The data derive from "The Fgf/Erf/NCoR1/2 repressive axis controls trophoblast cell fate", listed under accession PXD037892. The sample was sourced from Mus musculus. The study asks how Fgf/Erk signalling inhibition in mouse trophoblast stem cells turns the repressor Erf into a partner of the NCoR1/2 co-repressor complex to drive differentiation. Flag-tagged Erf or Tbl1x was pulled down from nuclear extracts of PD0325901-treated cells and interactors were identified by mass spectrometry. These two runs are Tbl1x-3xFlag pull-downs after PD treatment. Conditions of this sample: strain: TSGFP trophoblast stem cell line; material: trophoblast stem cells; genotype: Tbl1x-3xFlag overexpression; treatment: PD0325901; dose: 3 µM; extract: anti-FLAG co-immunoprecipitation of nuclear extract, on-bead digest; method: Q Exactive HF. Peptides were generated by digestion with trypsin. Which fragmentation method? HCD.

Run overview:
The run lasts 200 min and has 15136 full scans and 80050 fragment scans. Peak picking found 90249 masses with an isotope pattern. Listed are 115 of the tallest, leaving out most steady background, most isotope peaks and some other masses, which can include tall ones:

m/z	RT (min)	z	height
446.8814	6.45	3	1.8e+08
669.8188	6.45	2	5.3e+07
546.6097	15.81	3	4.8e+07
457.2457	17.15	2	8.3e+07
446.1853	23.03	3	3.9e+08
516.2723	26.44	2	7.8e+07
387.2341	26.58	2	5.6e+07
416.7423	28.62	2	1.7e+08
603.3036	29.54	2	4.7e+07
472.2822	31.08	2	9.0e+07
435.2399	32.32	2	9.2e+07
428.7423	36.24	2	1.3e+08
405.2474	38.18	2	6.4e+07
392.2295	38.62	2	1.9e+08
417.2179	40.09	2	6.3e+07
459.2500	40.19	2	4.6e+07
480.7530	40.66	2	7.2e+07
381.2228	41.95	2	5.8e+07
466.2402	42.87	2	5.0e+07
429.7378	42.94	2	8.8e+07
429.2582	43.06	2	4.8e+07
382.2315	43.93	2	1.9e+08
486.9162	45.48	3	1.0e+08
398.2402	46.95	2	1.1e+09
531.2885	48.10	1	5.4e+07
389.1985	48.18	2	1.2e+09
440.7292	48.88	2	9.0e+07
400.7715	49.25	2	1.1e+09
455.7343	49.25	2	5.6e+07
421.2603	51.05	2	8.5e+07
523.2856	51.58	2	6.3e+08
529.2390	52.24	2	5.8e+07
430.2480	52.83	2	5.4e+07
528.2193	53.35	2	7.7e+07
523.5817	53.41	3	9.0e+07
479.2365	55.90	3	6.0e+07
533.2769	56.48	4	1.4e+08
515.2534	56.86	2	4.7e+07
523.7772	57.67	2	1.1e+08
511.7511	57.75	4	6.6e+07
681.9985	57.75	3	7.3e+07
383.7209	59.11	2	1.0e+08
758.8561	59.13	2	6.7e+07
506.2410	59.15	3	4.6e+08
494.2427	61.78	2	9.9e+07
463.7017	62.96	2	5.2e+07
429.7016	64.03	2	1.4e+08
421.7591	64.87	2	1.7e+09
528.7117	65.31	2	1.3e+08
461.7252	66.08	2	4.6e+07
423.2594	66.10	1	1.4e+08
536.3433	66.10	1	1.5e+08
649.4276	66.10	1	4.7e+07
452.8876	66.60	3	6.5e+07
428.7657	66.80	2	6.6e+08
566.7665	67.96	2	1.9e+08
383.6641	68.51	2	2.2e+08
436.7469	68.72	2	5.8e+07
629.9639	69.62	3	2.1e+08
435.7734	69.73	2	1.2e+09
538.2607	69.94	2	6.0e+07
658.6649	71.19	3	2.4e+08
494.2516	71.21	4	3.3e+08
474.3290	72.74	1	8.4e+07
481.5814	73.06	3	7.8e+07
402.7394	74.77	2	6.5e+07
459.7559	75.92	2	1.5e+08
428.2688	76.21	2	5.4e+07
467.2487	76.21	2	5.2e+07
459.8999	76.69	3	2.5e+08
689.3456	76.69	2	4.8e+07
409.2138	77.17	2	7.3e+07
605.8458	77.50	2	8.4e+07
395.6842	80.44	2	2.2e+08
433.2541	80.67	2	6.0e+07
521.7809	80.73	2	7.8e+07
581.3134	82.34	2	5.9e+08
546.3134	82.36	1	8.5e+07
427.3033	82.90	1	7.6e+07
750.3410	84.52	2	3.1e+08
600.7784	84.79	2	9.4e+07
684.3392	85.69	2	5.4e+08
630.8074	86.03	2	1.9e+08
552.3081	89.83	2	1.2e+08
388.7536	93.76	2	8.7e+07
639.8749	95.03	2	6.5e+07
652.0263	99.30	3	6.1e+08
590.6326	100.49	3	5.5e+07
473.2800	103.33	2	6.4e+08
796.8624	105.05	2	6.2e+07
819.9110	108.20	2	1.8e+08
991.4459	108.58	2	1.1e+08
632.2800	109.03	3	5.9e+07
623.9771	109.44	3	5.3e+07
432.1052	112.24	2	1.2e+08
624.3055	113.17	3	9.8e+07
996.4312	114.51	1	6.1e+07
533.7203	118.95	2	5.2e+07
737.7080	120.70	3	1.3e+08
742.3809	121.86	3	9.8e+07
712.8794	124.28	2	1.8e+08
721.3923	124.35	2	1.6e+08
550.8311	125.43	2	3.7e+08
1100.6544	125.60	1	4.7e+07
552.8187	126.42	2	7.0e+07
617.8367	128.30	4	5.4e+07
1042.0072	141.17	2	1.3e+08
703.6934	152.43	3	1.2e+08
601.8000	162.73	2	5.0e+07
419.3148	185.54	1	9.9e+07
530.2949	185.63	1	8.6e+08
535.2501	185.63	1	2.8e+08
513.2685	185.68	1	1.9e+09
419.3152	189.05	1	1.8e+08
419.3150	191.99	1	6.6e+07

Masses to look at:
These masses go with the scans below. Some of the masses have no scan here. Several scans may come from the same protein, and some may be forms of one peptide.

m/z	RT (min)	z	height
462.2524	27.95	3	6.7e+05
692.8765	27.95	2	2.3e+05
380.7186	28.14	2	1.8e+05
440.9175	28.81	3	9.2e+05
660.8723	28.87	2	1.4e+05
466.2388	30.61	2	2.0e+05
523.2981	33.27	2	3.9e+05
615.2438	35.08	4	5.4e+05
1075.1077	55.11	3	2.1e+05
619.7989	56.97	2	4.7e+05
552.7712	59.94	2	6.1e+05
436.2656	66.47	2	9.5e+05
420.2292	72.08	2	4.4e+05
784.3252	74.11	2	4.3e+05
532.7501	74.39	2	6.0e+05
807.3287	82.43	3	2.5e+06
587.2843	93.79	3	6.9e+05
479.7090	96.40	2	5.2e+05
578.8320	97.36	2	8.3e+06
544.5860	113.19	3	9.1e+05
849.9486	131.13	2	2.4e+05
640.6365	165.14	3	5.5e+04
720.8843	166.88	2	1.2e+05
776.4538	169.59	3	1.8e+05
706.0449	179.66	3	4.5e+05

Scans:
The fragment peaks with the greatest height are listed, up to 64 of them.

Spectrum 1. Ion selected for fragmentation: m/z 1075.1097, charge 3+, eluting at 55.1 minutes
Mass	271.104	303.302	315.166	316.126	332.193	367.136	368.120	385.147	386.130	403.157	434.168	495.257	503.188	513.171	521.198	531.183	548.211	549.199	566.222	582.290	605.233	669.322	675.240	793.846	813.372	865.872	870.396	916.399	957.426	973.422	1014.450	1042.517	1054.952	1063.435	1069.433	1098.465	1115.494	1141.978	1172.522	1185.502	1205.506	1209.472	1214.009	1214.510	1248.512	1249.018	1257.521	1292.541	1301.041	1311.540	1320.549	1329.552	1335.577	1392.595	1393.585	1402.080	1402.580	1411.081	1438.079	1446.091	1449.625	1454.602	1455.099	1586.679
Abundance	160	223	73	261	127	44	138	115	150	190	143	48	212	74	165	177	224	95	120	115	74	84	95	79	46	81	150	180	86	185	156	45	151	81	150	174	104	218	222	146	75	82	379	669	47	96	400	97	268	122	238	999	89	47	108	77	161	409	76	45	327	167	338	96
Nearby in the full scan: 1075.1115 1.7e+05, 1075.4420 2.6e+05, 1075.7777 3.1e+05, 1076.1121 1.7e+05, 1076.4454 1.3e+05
ID: SGGNSYGSSGSSSYNTGSHGGYGTGSGGSSSYQGK
Assignment confidence: 99%
Not ruled out: n/a
From: Interleukin enhancer-binding factor 3 (Ilf3, Q9Z1X4)
Peak labels: 332.19 y3, 495.26 y4, 582.29 y5, 669.32 y6, 813.37 y8, 870.40 y9, 957.43 y10, 1014.45 y11, 1115.49 y12, 1172.52 y13, 1335.58 y14, 1392.60 y15, 1449.63 y16, 1586.68 y17, 793.85 y17++, 865.87 y19++, 916.40 y20++, 973.42 y21++, 1054.95 y22++, 1098.47 y23++, 1141.98 y24++, 1185.50 y25++, 1214.01 y26++, 1257.52 y27++, 1301.04 y28++, 1329.55 y29++, 1411.08 y30++, 1454.60 y31++, 316.13 b4, 403.16 b5, 566.22 b6, 315.17 y3-NH3, 1205.51 y26-NH3++, 1248.51 y27-H2O++, 1249.02 y27-NH3++, 1320.55 y29-H2O++, 1402.08 y30-H2O++, 1402.58 y30-NH3++, 1446.09 y31-NH3++, 385.15 b5-H2O, 386.13 b5-NH3, 548.21 b6-H2O, 549.20 b6-NH3, 605.23 b7-H2O, 1069.43 precursor-NH3+++, 1214.51 y26++ M+1, 1455.10 y31++ M+1

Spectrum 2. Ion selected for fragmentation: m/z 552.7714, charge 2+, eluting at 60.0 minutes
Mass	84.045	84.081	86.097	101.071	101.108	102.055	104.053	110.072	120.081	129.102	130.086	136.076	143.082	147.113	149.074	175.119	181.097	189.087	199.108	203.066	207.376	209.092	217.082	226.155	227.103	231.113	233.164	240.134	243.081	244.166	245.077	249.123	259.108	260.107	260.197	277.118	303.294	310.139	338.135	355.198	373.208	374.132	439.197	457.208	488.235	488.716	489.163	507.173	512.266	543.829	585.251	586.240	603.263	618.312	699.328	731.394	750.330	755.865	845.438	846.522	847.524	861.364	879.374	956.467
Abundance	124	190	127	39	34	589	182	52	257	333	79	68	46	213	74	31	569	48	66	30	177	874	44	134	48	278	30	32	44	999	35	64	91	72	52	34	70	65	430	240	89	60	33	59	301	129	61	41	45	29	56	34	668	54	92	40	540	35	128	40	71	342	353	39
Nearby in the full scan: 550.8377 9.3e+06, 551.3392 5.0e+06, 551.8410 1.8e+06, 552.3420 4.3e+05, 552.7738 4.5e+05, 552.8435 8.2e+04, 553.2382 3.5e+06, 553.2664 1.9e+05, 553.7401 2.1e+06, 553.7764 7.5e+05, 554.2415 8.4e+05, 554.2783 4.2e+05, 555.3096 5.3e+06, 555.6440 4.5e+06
ID: MQNINEDLK
Assignment confidence: 90%
Not ruled out: n/a
From: Activating signal cointegrator 1 complex subunit 3 (Ascc3, E9PZJ8)
Peak labels: 147.11 y1, 260.20 y2, 618.31 y5, 731.39 y6, 845.44 y7, 260.11 b2, 129.10 y1-H2O, 130.09 y1-NH3, 956.47 y8-NH3, 243.08 b2-NH3, 84.05 immonium E-H2O, 84.08 immonium K-NH3, 86.10 immonium L/I, 101.07 immonium Q, 101.11 immonium K, 102.06 immonium E, 104.05 immonium M
Apparently also in the isolation window: EPEFDDEPK (2+), giving 227.10 b2, 244.17 y2, 373.21 y3, 488.24 y4, 603.26 y5, 750.33 y6, 879.37 y7

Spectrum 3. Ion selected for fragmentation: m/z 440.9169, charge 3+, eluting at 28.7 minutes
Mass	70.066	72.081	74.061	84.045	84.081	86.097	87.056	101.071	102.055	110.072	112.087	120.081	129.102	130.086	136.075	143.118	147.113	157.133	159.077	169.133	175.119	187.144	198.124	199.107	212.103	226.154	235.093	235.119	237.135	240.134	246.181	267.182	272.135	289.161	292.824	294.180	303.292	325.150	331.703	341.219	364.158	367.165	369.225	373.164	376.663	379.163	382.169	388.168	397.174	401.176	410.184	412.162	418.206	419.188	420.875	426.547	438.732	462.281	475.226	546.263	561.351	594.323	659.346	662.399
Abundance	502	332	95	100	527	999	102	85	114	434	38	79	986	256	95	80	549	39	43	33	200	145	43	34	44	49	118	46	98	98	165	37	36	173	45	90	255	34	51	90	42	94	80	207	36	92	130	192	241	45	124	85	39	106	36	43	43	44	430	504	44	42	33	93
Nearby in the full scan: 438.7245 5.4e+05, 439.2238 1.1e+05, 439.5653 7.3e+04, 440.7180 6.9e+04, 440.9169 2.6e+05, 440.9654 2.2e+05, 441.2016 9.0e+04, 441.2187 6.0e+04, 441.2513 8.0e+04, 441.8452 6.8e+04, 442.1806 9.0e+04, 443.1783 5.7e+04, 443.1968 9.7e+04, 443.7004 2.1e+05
ID: KPHVVTIAGENR
Assignment confidence: 99%
Not ruled out: n/a
From: Transcription elongation factor SPT6 (Supt6h, Q62383)
Peak labels: 175.12 y1, 289.16 y2, 418.21 y3, 475.23 y4, 546.26 y5, 659.35 y6, 226.15 b2, 462.28 b4, 561.35 b5, 662.40 b6, 331.70 b6++, 272.14 y2-NH3, 401.18 y3-NH3, 70.07 immonium P, 72.08 immonium V, 74.06 immonium T, 84.05 immonium E-H2O, 84.08 immonium K-NH3, 86.10 immonium L/I, 87.06 immonium N, 102.06 immonium E, 110.07 immonium H, 112.09 immonium R-NH3

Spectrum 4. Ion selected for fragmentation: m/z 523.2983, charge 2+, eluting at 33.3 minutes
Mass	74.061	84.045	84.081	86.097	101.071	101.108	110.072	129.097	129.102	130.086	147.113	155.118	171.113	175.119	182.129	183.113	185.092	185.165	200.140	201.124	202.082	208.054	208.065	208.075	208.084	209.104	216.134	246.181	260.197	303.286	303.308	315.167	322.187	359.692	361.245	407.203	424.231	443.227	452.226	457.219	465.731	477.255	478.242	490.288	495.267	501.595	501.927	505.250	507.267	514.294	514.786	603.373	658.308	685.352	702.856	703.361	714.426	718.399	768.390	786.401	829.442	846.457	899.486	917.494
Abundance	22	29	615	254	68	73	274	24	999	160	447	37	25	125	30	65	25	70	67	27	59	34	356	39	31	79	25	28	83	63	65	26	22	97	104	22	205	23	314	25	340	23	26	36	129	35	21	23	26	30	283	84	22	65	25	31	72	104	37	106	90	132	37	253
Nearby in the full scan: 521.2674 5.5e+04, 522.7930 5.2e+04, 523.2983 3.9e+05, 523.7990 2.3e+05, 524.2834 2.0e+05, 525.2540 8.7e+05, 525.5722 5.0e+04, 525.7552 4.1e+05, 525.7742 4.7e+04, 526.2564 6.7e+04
ID: KAQDIETLK
Assignment confidence: 99%
Not ruled out: n/a
From: Transcription elongation factor SPT6 (Supt6h, Q62383)
Peak labels: 147.11 y1, 260.20 y2, 361.25 y3, 490.29 y4, 603.37 y5, 718.40 y6, 846.46 y7, 917.49 y8, 200.14 b2, 443.23 b4, 685.35 b6, 786.40 b7, 899.49 b8, 129.10 y1-H2O, 130.09 y1-NH3, 182.13 b2-H2O, 183.11 b2-NH3, 768.39 b7-H2O, 101.11 a1, 514.29 precursor-H2O++, 514.79 precursor-NH3++, 74.06 immonium T, 84.05 immonium E-H2O, 84.08 immonium K-NH3, 86.10 immonium L/I, 101.07 immonium Q

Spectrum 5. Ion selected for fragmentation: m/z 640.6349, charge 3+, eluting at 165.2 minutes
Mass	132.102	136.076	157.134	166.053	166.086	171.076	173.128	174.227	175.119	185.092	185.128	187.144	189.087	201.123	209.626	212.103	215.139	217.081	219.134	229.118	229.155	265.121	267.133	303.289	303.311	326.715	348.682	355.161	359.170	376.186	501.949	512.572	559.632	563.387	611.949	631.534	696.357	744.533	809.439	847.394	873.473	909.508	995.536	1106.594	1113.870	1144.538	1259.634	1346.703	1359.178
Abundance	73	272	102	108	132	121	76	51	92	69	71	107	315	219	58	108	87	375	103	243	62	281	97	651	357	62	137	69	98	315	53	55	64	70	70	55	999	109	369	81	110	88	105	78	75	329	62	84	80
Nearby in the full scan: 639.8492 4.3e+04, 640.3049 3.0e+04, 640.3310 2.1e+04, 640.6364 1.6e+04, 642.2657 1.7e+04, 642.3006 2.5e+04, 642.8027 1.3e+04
ID: TDSPNFLC(mmts)SVLPTHWR with an M+1 precursor
Assignment confidence: 85%
Not ruled out: none of these 15%
From: Runt-related transcription factor 1 (Runx1, Q03347)
Peak labels: 175.12 y1, 696.36 y5, 348.68 y5++, 809.44 y6, 995.54 y8, 1144.54 y9, 217.08 b2, 189.09 a2, 359.17 PNF internal

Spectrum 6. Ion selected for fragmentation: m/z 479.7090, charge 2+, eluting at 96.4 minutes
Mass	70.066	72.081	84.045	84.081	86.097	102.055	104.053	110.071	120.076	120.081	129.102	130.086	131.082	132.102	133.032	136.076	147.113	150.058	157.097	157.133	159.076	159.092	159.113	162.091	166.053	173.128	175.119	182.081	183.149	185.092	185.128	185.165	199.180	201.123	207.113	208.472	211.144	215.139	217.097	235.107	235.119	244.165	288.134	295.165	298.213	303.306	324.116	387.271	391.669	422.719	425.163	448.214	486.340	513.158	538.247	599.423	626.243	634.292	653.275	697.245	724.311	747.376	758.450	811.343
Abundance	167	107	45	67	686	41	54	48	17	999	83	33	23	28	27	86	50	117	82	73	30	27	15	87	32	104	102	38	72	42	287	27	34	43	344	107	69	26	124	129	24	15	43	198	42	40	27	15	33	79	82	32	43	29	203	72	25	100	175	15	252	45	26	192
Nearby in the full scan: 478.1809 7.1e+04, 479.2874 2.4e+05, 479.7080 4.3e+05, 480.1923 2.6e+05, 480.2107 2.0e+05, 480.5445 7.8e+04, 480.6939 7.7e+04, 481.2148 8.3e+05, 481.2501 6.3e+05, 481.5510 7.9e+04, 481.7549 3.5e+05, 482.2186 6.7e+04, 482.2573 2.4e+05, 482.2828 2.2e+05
ID: FSADLTC(mmts)R
Assignment confidence: 99%
Not ruled out: n/a
From: Transcription elongation factor SPT6 (Supt6h, Q62383)
Peak labels: 175.12 y1, 324.12 y2, 425.16 y3, 538.25 y4, 653.28 y5, 724.31 y6, 811.34 y7, 235.11 b2, 217.10 b2-H2O, 288.13 b3-H2O, 207.11 a2, 131.08 SA-CO internal, 159.08 SA internal, 215.14 LT internal, 86.10 immonium L/I, 120.08 immonium F

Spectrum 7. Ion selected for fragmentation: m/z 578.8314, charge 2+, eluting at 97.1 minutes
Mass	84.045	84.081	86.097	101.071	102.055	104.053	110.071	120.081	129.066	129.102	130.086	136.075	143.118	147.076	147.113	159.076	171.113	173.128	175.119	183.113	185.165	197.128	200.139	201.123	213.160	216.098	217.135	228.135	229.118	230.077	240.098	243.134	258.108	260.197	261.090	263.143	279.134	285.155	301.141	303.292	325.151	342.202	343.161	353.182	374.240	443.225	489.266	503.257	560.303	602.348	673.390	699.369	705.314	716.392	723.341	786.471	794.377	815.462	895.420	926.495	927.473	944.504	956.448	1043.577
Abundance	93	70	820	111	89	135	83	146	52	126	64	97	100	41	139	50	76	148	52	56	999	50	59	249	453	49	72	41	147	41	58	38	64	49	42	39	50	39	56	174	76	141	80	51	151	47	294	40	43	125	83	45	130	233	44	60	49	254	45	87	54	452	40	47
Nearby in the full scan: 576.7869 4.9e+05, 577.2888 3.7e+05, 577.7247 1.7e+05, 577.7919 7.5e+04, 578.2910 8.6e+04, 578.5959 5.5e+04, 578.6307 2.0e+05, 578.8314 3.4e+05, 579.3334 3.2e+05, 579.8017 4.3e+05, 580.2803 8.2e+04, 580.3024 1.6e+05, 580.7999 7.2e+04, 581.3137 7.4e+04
ID: EQLLIEVGQK
Assignment confidence: 90%
Not ruled out: n/a
From: Activating signal cointegrator 1 complex subunit 3 (Ascc3, E9PZJ8)
Peak labels: 147.11 y1, 560.30 y5, 673.39 y6, 786.47 y7, 258.11 b2, 129.10 y1-H2O, 130.09 y1-NH3, 240.10 b2-H2O, 353.18 b3-H2O, 102.06 a1, 84.05 immonium E-H2O, 84.08 immonium K-NH3, 86.10 immonium L/I, 101.07 immonium Q
Apparently also in the isolation window: LDLVGSSQPIK (2+), giving 229.12 b2, 260.20 y2, 342.20 b3, 716.39 y7, 815.46 y8, 1043.58 y10

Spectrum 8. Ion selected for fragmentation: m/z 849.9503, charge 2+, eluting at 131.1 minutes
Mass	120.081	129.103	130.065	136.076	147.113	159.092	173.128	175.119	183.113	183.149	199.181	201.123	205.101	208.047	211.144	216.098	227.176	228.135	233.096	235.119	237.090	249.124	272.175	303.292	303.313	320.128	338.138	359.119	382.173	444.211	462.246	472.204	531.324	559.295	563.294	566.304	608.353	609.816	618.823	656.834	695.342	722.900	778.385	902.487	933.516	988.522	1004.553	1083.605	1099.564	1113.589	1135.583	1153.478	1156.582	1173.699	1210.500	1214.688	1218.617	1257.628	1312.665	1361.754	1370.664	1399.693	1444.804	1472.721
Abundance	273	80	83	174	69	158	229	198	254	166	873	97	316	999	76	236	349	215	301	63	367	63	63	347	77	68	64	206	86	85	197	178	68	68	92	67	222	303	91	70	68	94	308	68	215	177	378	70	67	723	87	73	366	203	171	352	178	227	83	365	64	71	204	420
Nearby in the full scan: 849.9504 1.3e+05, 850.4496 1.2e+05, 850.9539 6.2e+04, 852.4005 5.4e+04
ID: LISQTGPVHAPIFTMS
Assignment confidence: 99%
Not ruled out: n/a
From: Interleukin enhancer-binding factor 3 (Ilf3, Q9Z1X4)
Peak labels: 237.09 y2, 338.14 y3, 695.34 y6, 1099.56 y10, 1156.58 y11, 1257.63 y12, 1472.72 y14, 227.18 b2, 933.52 b9, 1004.55 b10, 1214.69 b12, 1361.75 b13, 320.13 y3-H2O, 1083.61 b11-H2O, 1444.80 b14-H2O, 722.90 b14-H2O++, 199.18 a2, 120.08 immonium F

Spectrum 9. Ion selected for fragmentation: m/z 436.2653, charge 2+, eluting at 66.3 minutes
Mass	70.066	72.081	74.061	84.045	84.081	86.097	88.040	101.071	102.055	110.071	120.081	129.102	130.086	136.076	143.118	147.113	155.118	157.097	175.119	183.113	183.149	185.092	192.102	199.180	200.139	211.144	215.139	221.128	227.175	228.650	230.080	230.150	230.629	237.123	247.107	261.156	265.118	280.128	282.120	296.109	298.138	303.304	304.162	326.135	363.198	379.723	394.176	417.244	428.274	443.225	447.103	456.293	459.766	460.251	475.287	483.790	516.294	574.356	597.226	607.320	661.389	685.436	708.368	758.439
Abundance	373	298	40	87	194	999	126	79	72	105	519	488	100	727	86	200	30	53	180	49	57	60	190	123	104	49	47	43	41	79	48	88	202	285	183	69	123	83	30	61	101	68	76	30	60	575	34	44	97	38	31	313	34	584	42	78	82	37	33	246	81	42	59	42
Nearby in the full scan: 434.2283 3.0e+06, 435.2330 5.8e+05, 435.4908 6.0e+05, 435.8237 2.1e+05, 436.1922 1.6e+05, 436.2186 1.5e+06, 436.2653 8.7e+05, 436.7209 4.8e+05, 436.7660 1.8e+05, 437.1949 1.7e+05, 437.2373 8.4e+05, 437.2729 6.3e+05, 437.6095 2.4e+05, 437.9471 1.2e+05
ID: IPSVTLNK
Assignment confidence: 99%
Not ruled out: n/a
From: U11/U12 small nuclear ribonucleoprotein 48 kDa protein (Snrnp48, Q9D361)
Peak labels: 147.11 y1, 261.16 y2, 475.29 y4, 574.36 y5, 661.39 y6, 758.44 y7, 379.72 y7++, 211.14 b2, 129.10 y1-H2O, 130.09 y1-NH3, 183.15 a2, 70.07 immonium P, 72.08 immonium V, 74.06 immonium T, 84.08 immonium K-NH3, 86.10 immonium L/I

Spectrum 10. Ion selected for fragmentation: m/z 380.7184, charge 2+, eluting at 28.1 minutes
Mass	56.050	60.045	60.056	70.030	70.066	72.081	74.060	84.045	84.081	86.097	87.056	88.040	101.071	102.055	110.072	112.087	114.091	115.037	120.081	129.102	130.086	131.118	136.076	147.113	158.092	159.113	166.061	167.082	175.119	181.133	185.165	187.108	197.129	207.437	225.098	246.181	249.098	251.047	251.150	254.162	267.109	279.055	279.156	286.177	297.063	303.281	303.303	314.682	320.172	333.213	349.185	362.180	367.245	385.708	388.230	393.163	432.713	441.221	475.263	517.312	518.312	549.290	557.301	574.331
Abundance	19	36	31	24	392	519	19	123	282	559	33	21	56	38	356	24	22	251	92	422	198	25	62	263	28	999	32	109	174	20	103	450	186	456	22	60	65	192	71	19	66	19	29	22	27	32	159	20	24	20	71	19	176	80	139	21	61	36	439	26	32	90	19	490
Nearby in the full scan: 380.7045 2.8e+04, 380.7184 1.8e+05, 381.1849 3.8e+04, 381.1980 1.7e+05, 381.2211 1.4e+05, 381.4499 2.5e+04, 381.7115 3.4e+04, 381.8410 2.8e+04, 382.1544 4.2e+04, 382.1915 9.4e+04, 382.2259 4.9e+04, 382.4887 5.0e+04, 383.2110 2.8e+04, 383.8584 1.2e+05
ID: SVVSGGVR
Assignment confidence: 95%
Not ruled out: n/a
From: Nucleolar protein 11 (Nol11, Q8BJW5)
Peak labels: 175.12 y1, 388.23 y4, 475.26 y5, 574.33 y6, 187.11 b2, 286.18 b3, 158.09 y1-NH3, 557.30 y6-NH3, 279.16 y6-NH3++, 60.05 a1, 159.11 a2, 72.08 immonium V, 112.09 immonium R-NH3

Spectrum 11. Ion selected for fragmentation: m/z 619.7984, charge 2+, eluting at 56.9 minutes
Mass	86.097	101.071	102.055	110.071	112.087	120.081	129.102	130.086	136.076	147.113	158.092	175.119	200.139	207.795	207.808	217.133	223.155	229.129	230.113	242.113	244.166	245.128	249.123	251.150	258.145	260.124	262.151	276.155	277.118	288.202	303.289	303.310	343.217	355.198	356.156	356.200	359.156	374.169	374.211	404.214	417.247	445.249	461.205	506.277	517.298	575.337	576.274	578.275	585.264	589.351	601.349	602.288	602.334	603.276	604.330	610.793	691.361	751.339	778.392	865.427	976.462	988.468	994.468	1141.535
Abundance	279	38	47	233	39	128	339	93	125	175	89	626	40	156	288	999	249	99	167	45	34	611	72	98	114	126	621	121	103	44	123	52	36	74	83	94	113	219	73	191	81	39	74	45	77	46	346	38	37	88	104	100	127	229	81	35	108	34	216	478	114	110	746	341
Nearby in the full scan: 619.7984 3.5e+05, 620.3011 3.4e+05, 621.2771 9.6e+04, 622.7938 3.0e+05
ID: PFESSSSLGAEK
Assignment confidence: 99%
Not ruled out: n/a
From: Pericentriolar material 1 protein (Pcm1, Q9R0L6)
Peak labels: 147.11 y1, 276.16 y2, 404.21 y4, 517.30 y5, 604.33 y6, 691.36 y7, 778.39 y8, 865.43 y9, 994.47 y10, 1141.54 y11, 245.13 b2, 374.17 b3, 461.21 b4, 129.10 y1-H2O, 130.09 y1-NH3, 258.15 y2-H2O, 976.46 y10-H2O, 356.16 b3-H2O, 217.13 a2, 610.79 precursor-H2O++, 249.12 FE-CO internal, 277.12 FE internal, 86.10 immonium L/I, 102.06 immonium E, 120.08 immonium F

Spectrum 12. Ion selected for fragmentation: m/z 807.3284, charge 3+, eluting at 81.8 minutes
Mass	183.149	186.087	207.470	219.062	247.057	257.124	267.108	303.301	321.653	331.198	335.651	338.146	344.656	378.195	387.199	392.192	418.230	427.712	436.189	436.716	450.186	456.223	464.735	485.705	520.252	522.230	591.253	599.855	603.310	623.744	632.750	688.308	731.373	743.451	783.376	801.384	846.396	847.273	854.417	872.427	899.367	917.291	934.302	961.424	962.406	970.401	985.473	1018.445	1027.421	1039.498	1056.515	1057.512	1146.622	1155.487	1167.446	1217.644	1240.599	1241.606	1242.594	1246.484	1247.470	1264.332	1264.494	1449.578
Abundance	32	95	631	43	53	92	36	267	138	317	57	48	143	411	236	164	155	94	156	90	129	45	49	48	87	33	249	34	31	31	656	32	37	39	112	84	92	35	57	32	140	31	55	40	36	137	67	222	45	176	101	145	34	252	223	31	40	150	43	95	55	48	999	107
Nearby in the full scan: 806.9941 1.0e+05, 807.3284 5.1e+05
ID: none found

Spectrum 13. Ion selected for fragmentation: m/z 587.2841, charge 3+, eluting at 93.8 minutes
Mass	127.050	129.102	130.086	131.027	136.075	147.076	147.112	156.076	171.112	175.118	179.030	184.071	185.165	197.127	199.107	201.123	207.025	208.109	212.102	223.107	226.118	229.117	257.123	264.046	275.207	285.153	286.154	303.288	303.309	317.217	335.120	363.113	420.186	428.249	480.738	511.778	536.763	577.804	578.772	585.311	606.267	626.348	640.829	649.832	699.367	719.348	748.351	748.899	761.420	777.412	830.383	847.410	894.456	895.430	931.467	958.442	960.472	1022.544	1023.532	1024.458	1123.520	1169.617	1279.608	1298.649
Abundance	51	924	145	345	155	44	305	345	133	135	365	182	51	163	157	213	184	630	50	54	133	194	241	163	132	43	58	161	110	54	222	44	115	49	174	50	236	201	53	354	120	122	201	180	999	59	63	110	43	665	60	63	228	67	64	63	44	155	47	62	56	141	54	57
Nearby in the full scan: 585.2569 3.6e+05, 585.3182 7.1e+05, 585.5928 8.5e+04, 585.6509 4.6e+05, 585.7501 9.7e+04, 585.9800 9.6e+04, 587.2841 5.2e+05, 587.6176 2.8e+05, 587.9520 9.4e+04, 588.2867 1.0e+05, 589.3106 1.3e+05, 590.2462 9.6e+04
ID: GC(mmts)GVVEFKDEEFVKK
Assignment confidence: 99%
Not ruled out: n/a
From: Myelin expression factor 2 (Myef2, Q8C854)
Peak labels: 147.11 y1, 275.21 y2, 894.46 y7, 1022.54 y8, 511.78 y8++, 1169.62 y9, 585.31 y9++, 1298.65 y10, 649.83 y10++, 699.37 y11++, 748.90 y12++, 777.41 y13++, 207.03 b2, 264.05 b3, 363.11 b4, 129.10 y1-H2O, 130.09 y1-NH3, 761.42 y6-H2O, 640.83 y10-H2O++, 179.03 a2, 335.12 a4, 201.12 VE-CO internal, 229.12 VE internal

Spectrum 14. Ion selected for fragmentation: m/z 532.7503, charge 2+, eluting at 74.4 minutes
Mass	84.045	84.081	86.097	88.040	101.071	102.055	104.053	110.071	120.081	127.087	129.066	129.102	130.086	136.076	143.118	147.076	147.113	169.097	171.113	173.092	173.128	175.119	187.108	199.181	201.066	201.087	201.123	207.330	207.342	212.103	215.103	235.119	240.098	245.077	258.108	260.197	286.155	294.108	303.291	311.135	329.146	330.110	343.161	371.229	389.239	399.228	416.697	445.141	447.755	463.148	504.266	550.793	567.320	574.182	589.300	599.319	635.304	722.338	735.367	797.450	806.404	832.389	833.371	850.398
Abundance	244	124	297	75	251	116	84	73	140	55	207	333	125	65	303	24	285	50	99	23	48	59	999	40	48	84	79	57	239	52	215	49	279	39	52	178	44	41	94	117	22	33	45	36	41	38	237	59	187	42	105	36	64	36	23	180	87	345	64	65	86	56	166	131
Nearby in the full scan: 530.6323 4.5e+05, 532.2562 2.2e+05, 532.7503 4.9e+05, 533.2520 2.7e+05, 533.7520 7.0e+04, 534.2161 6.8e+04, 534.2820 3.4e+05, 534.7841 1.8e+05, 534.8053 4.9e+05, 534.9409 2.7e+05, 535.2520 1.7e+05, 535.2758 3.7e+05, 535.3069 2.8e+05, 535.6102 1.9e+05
ID: DVQSMDELK
Assignment confidence: 99%
Not ruled out: n/a
From: Transcription elongation factor SPT6 (Supt6h, Q62383)
Peak labels: 147.11 y1, 260.20 y2, 389.24 y3, 504.27 y4, 635.30 y5, 722.34 y6, 850.40 y7, 215.10 b2, 343.16 b3, 129.10 y1-H2O, 130.09 y1-NH3, 371.23 y3-H2O, 832.39 y7-H2O, 833.37 y7-NH3, 416.70 y7-H2O++, 88.04 a1, 187.11 a2, 245.08 DE internal, 463.15 SMDE internal, 84.05 immonium E-H2O, 84.08 immonium K-NH3, 86.10 immonium L/I, 101.07 immonium Q, 102.06 immonium E, 104.05 immonium M

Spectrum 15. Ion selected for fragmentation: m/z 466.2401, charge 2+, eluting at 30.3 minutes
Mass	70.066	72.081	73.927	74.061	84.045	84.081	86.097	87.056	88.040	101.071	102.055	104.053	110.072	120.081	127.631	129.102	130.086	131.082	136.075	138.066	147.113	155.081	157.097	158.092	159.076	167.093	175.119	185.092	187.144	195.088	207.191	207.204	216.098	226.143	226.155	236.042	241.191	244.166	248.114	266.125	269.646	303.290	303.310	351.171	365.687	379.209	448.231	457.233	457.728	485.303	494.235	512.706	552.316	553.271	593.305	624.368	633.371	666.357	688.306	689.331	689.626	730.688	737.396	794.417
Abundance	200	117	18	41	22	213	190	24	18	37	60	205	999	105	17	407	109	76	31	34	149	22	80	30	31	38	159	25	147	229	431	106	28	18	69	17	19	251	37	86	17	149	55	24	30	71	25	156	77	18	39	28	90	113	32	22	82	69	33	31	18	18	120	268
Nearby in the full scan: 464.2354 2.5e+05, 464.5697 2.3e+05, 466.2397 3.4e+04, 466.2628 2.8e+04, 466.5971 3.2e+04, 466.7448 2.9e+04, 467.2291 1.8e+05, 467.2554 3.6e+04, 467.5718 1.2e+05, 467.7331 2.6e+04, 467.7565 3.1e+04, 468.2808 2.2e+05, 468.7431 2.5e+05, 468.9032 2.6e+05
ID: HGAISSGFR
Assignment confidence: 99%
Not ruled out: n/a
From: Trinucleotide repeat-containing gene 6A protein (Tnrc6a, Q3UHK8)
Peak labels: 175.12 y1, 666.36 y6, 737.40 y7, 794.42 y8, 195.09 b2, 266.13 b3, 379.21 b4, 553.27 b6, 158.09 y1-NH3, 248.11 b3-H2O, 448.23 b5-H2O, 167.09 a2, 457.23 precursor-H2O++, 457.73 precursor-NH3++, 86.10 immonium L/I, 110.07 immonium H, 120.08 immonium F

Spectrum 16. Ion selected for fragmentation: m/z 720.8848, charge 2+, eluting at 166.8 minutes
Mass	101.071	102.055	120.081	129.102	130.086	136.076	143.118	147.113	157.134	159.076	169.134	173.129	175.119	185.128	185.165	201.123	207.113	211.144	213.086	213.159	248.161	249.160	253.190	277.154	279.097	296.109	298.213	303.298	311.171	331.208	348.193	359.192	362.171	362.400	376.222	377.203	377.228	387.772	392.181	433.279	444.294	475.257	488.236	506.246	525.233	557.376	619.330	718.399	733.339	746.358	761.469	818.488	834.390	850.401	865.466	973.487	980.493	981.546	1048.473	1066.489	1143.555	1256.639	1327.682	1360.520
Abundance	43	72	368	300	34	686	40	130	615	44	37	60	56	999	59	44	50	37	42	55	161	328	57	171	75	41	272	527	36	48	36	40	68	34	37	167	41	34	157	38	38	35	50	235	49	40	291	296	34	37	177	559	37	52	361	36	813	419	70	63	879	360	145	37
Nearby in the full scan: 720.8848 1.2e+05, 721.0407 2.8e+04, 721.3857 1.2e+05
ID: LALYDFVIEETK
Assignment confidence: 99%
Not ruled out: n/a
From: U11/U12 small nuclear ribonucleoprotein 48 kDa protein (Snrnp48, Q9D361)
Peak labels: 147.11 y1, 248.16 y2, 377.20 y3, 506.25 y4, 619.33 y5, 718.40 y6, 865.47 y7, 980.49 y8, 1143.56 y9, 1256.64 y10, 1327.68 y11, 185.13 b2, 298.21 b3, 129.10 y1-H2O, 130.09 y1-NH3, 359.19 y3-H2O, 488.24 y4-H2O, 157.13 a2, 185.17 VI-CO internal, 213.16 VI internal, 249.16 LY-CO internal, 277.15 LY internal, 279.10 YD internal, 348.19 ALY internal, 362.17 DFV internal, 392.18 LYD internal, 475.26 DFVI internal, 525.23 YDFV internal, 102.06 immonium E, 120.08 immonium F, 136.08 immonium Y

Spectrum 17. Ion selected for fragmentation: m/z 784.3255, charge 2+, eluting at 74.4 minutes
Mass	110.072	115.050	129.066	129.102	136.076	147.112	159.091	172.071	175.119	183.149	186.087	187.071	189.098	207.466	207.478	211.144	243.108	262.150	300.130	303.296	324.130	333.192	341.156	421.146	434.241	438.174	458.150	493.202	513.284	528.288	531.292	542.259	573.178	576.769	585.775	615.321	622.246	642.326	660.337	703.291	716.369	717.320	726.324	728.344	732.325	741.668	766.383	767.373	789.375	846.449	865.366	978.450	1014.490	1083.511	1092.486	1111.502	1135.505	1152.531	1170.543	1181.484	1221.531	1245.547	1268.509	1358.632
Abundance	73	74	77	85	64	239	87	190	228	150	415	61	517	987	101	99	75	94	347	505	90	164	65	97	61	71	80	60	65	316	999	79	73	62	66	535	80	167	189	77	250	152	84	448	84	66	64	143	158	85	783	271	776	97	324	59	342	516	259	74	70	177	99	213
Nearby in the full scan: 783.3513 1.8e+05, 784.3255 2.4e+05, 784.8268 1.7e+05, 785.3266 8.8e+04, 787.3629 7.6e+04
ID: SDGSENLC(mmts)TPQQSR
Assignment confidence: 99%
Not ruled out: n/a
From: Pericentriolar material 1 protein (Pcm1, Q9R0L6)
Peak labels: 175.12 y1, 262.15 y2, 615.32 y5, 716.37 y6, 865.37 y7, 978.45 y8, 1092.49 y9, 1221.53 y10, 703.29 b7, 458.15 b5-H2O, 573.18 b6-NH3

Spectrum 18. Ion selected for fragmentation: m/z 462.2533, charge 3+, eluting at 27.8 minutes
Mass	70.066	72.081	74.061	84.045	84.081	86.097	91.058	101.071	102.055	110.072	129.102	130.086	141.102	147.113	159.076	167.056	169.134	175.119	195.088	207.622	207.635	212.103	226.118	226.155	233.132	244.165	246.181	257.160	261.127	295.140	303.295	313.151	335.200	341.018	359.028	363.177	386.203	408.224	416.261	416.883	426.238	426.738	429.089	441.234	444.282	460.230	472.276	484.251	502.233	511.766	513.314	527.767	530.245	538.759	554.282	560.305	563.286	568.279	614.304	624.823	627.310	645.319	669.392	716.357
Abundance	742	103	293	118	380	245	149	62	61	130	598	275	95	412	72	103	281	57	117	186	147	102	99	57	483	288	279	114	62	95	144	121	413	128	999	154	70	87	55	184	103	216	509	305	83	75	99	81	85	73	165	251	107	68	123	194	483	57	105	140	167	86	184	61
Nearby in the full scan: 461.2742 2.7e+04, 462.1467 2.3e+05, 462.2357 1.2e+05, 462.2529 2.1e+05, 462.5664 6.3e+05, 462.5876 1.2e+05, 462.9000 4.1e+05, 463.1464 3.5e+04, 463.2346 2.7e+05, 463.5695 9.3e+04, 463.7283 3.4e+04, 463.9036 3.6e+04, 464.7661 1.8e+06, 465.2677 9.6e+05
ID: KPASSSSAPQSIPK
Assignment confidence: 90%
Not ruled out: n/a
From: Enhancer of mRNA-decapping protein 3 (Edc3, Q8K2D3)
Peak labels: 147.11 y1, 74.06 y1++, 244.17 y2, 444.28 y4, 669.39 y6, 335.20 y6++, 226.16 b2, 645.32 b7, 716.36 b8, 129.10 y1-H2O, 130.09 y1-NH3, 627.31 b7-H2O, 295.14 PQS-H2O internal, 313.15 PQS internal, 426.24 PQSI internal, 70.07 immonium P, 84.05 immonium Q-NH3, 84.08 immonium K-NH3, 86.10 immonium L/I, 101.07 immonium Q

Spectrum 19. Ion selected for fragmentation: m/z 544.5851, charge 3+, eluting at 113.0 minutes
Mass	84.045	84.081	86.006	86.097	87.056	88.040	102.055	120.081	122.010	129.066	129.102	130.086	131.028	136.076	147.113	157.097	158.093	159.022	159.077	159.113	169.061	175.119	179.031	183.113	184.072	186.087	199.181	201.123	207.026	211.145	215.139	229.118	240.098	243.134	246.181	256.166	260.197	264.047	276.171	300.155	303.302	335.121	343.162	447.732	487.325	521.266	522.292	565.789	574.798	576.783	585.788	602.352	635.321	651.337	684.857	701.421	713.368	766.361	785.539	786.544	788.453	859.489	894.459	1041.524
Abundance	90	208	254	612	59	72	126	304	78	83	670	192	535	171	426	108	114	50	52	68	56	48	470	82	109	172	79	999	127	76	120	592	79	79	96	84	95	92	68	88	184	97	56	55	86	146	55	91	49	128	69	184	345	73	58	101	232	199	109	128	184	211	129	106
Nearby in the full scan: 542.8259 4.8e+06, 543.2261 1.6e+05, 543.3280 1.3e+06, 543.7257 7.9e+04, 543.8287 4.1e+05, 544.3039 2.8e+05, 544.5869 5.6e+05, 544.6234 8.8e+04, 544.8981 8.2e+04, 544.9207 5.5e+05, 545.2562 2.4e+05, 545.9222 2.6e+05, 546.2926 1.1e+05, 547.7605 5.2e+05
Relative to scan 13, this peptide measures about 128.10 Da lighter. Recurring here: scan 13's b2, b3 and y1. Moved by the same mass, divided by the ion's charge: that scan's y7 to 766.36 (y6 here), y8 to 894.46 (y7 here), y8++ to 447.73 (y7++ here), y9 to 1041.52 (y8 here), y9++ to 521.27 (y8++ here).
ID: GC(mmts)GVVEFKDEEFVK
Assignment confidence: 99%
Not ruled out: n/a
From: Myelin expression factor 2 (Myef2, Q8C854)
Peak labels: 147.11 y1, 246.18 y2, 522.29 y4, 651.34 y5, 766.36 y6, 894.46 y7, 447.73 y7++, 1041.52 y8, 521.27 y8++, 585.79 y9++, 635.32 y10++, 684.86 y11++, 713.37 y12++, 207.03 b2, 264.05 b3, 129.10 y1-H2O, 130.09 y1-NH3, 576.78 y9-H2O++, 179.03 a2, 256.17 GVV internal, 84.05 immonium E-H2O, 84.08 immonium K-NH3, 88.04 immonium D, 102.06 immonium E, 120.08 immonium F

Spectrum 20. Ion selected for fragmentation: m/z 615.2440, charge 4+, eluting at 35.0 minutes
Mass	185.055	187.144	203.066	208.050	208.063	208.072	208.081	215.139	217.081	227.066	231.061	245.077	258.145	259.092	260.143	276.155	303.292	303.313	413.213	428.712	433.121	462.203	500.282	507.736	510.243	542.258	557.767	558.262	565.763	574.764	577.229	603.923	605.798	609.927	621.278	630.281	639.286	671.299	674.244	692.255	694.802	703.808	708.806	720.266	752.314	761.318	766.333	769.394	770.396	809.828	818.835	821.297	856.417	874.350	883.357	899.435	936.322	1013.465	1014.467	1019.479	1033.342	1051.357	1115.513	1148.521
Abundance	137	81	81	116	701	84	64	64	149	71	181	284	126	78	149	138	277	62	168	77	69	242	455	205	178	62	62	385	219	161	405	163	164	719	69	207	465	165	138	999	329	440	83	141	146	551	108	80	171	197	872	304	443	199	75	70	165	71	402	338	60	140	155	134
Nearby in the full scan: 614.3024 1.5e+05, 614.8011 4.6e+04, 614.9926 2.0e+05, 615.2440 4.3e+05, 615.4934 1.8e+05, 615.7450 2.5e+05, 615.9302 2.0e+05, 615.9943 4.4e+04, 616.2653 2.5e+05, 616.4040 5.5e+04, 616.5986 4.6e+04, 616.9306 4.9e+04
ID: KMSDDDEDDEEEYGKEEHEK with an M+1 precursor
Assignment confidence: 99%
Not ruled out: n/a
From: Transcription elongation factor SPT6 (Supt6h, Q62383)
Peak labels: 276.16 y2, 413.21 y3, 542.26 y4, 671.30 y5, 856.42 y7, 428.71 y7++, 1019.48 y8, 510.24 y8++, 1148.52 y9, 574.76 y9++, 639.29 y10++, 703.81 y11++, 761.32 y12++, 818.84 y13++, 883.36 y14++, 260.14 b2, 462.20 b4, 577.23 b5, 692.26 b6, 821.30 b7, 936.32 b8, 1051.36 b9, 258.15 y2-H2O, 565.76 y9-H2O++, 630.28 y10-H2O++, 694.80 y11-H2O++, 752.31 y12-H2O++, 809.83 y13-H2O++, 874.35 y14-H2O++, 674.24 b6-H2O, 1033.34 b9-H2O, 185.06 SD-H2O internal, 203.07 SD internal, 217.08 DE-CO internal, 227.07 DE-H2O internal, 231.06 DD internal, 245.08 DE internal, 259.09 EE internal, 433.12 SDDD internal

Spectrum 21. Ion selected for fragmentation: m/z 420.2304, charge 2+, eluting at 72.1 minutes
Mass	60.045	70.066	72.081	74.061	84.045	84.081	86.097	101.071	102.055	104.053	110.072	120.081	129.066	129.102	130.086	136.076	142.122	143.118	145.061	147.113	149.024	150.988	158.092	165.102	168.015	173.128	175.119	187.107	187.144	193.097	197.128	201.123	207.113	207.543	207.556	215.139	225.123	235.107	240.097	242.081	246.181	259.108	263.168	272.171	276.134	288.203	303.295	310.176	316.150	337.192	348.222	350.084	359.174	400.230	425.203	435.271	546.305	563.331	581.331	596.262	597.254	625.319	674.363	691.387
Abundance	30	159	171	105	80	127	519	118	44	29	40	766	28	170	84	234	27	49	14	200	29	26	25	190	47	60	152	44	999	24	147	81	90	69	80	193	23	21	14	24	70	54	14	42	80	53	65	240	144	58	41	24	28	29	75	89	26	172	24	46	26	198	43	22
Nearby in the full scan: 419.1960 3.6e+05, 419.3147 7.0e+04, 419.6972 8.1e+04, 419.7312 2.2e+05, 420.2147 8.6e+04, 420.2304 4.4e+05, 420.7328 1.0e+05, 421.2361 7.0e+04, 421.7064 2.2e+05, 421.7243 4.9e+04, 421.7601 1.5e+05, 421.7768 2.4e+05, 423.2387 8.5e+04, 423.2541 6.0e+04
ID: TISLDYK
Assignment confidence: 95%
Not ruled out: n/a
From: Activating signal cointegrator 1 complex subunit 3 (Ascc3, E9PZJ8)
Peak labels: 147.11 y1, 310.18 y2, 425.20 y3, 625.32 y5, 215.14 b2, 129.10 y1-H2O, 130.09 y1-NH3, 197.13 b2-H2O, 74.06 a1, 187.14 a2, 173.13 IS-CO internal, 201.12 IS internal, 316.15 SLD internal, 60.05 immonium S, 84.08 immonium K-NH3, 86.10 immonium L/I, 136.08 immonium Y

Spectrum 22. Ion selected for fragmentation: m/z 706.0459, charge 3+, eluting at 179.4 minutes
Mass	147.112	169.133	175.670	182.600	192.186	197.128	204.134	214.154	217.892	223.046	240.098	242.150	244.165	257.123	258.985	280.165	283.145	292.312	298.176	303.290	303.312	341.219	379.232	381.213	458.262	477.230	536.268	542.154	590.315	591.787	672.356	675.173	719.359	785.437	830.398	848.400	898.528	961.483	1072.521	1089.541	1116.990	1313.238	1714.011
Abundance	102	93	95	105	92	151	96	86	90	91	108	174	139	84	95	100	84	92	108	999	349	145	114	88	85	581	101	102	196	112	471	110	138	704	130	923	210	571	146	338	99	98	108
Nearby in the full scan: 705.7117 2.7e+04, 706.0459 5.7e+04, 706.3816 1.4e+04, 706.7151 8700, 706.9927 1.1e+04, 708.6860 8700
ID: no confident match

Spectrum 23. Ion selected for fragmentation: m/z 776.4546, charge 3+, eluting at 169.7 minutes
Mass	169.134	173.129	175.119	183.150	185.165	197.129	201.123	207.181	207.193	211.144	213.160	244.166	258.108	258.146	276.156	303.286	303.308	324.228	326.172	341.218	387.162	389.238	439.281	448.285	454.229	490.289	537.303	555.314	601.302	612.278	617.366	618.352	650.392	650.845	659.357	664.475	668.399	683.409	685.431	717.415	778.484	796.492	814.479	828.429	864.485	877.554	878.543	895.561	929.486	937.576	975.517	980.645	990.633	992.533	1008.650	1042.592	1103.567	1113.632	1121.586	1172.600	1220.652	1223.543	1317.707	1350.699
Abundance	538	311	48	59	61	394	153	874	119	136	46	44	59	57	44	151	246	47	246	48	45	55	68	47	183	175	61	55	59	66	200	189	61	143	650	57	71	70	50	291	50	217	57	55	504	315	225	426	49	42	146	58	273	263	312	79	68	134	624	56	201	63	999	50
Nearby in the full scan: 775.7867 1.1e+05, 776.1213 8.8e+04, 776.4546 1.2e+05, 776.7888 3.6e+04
ID: no confident match

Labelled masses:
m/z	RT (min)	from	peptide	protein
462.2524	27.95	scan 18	KPASSSSAPQSIPK	Edc3
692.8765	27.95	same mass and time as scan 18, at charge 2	KPASSSSAPQSIPK	Edc3
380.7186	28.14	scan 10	SVVSGGVR	Nol11
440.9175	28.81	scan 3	KPHVVTIAGENR	Supt6h
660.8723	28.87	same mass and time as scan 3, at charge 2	KPHVVTIAGENR	Supt6h
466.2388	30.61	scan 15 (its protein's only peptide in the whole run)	HGAISSGFR	Tnrc6a (rests on one peptide)
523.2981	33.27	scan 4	KAQDIETLK	Supt6h
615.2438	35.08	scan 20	KMSDDDEDDEEEYGKEEHEK with an M+1 precursor	Supt6h
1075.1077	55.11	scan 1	SGGNSYGSSGSSSYNTGSHGGYGTGSGGSSSYQGK	Ilf3
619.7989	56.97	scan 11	PFESSSSLGAEK	Pcm1
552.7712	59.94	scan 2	MQNINEDLK	Ascc3
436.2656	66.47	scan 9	IPSVTLNK	Snrnp48
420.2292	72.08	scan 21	TISLDYK	Ascc3
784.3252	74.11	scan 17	SDGSENLC(mmts)TPQQSR	Pcm1
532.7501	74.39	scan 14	DVQSMDELK	Supt6h
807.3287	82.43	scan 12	unknown	-
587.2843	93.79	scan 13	GC(mmts)GVVEFKDEEFVKK	Myef2
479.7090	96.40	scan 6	FSADLTC(mmts)R	Supt6h
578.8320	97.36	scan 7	EQLLIEVGQK	Ascc3
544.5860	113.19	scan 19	GC(mmts)GVVEFKDEEFVK	Myef2
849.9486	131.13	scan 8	LISQTGPVHAPIFTMS	Ilf3
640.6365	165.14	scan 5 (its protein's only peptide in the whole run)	TDSPNFLC(mmts)SVLPTHWR with an M+1 precursor	Runx1 (rests on one peptide)
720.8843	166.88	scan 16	LALYDFVIEETK	Snrnp48
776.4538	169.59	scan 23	unknown	-
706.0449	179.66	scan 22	unknown	-

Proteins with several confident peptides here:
- Scans 1 and 8: 2 peptides of Interleukin enhancer-binding factor 3 (Ilf3, Q9Z1X4). These scans cover residues 420-435 and 818-852 of its 898 residues.
- Scans 2, 7 and 21: 3 peptides of Activating signal cointegrator 1 complex subunit 3 (Ascc3, E9PZJ8). These scans cover residues 63-71, 191-197 and 952-961 of its 2198 residues.
- Scans 3, 4, 6, 14 and 20: 5 peptides of Transcription elongation factor SPT6 (Supt6h, Q62383). These scans cover residues 123-142, 453-461, 829-837, 844-855 and 1275-1282 of its 1726 residues.
- Scans 9 and 16: 2 peptides of U11/U12 small nuclear ribonucleoprotein 48 kDa protein (Snrnp48, Q9D361). These scans cover residues 105-112 and 162-173 of its 337 residues.
- Scans 11 and 17: 2 peptides of Pericentriolar material 1 protein (Pcm1, Q9R0L6). These scans cover residues 867-880 and 1179-1190 of its 2025 residues.
- Scans 13 and 19: 2 peptides of Myelin expression factor 2 (Myef2, Q8C854). These scans cover residues 133-147 of its 591 residues.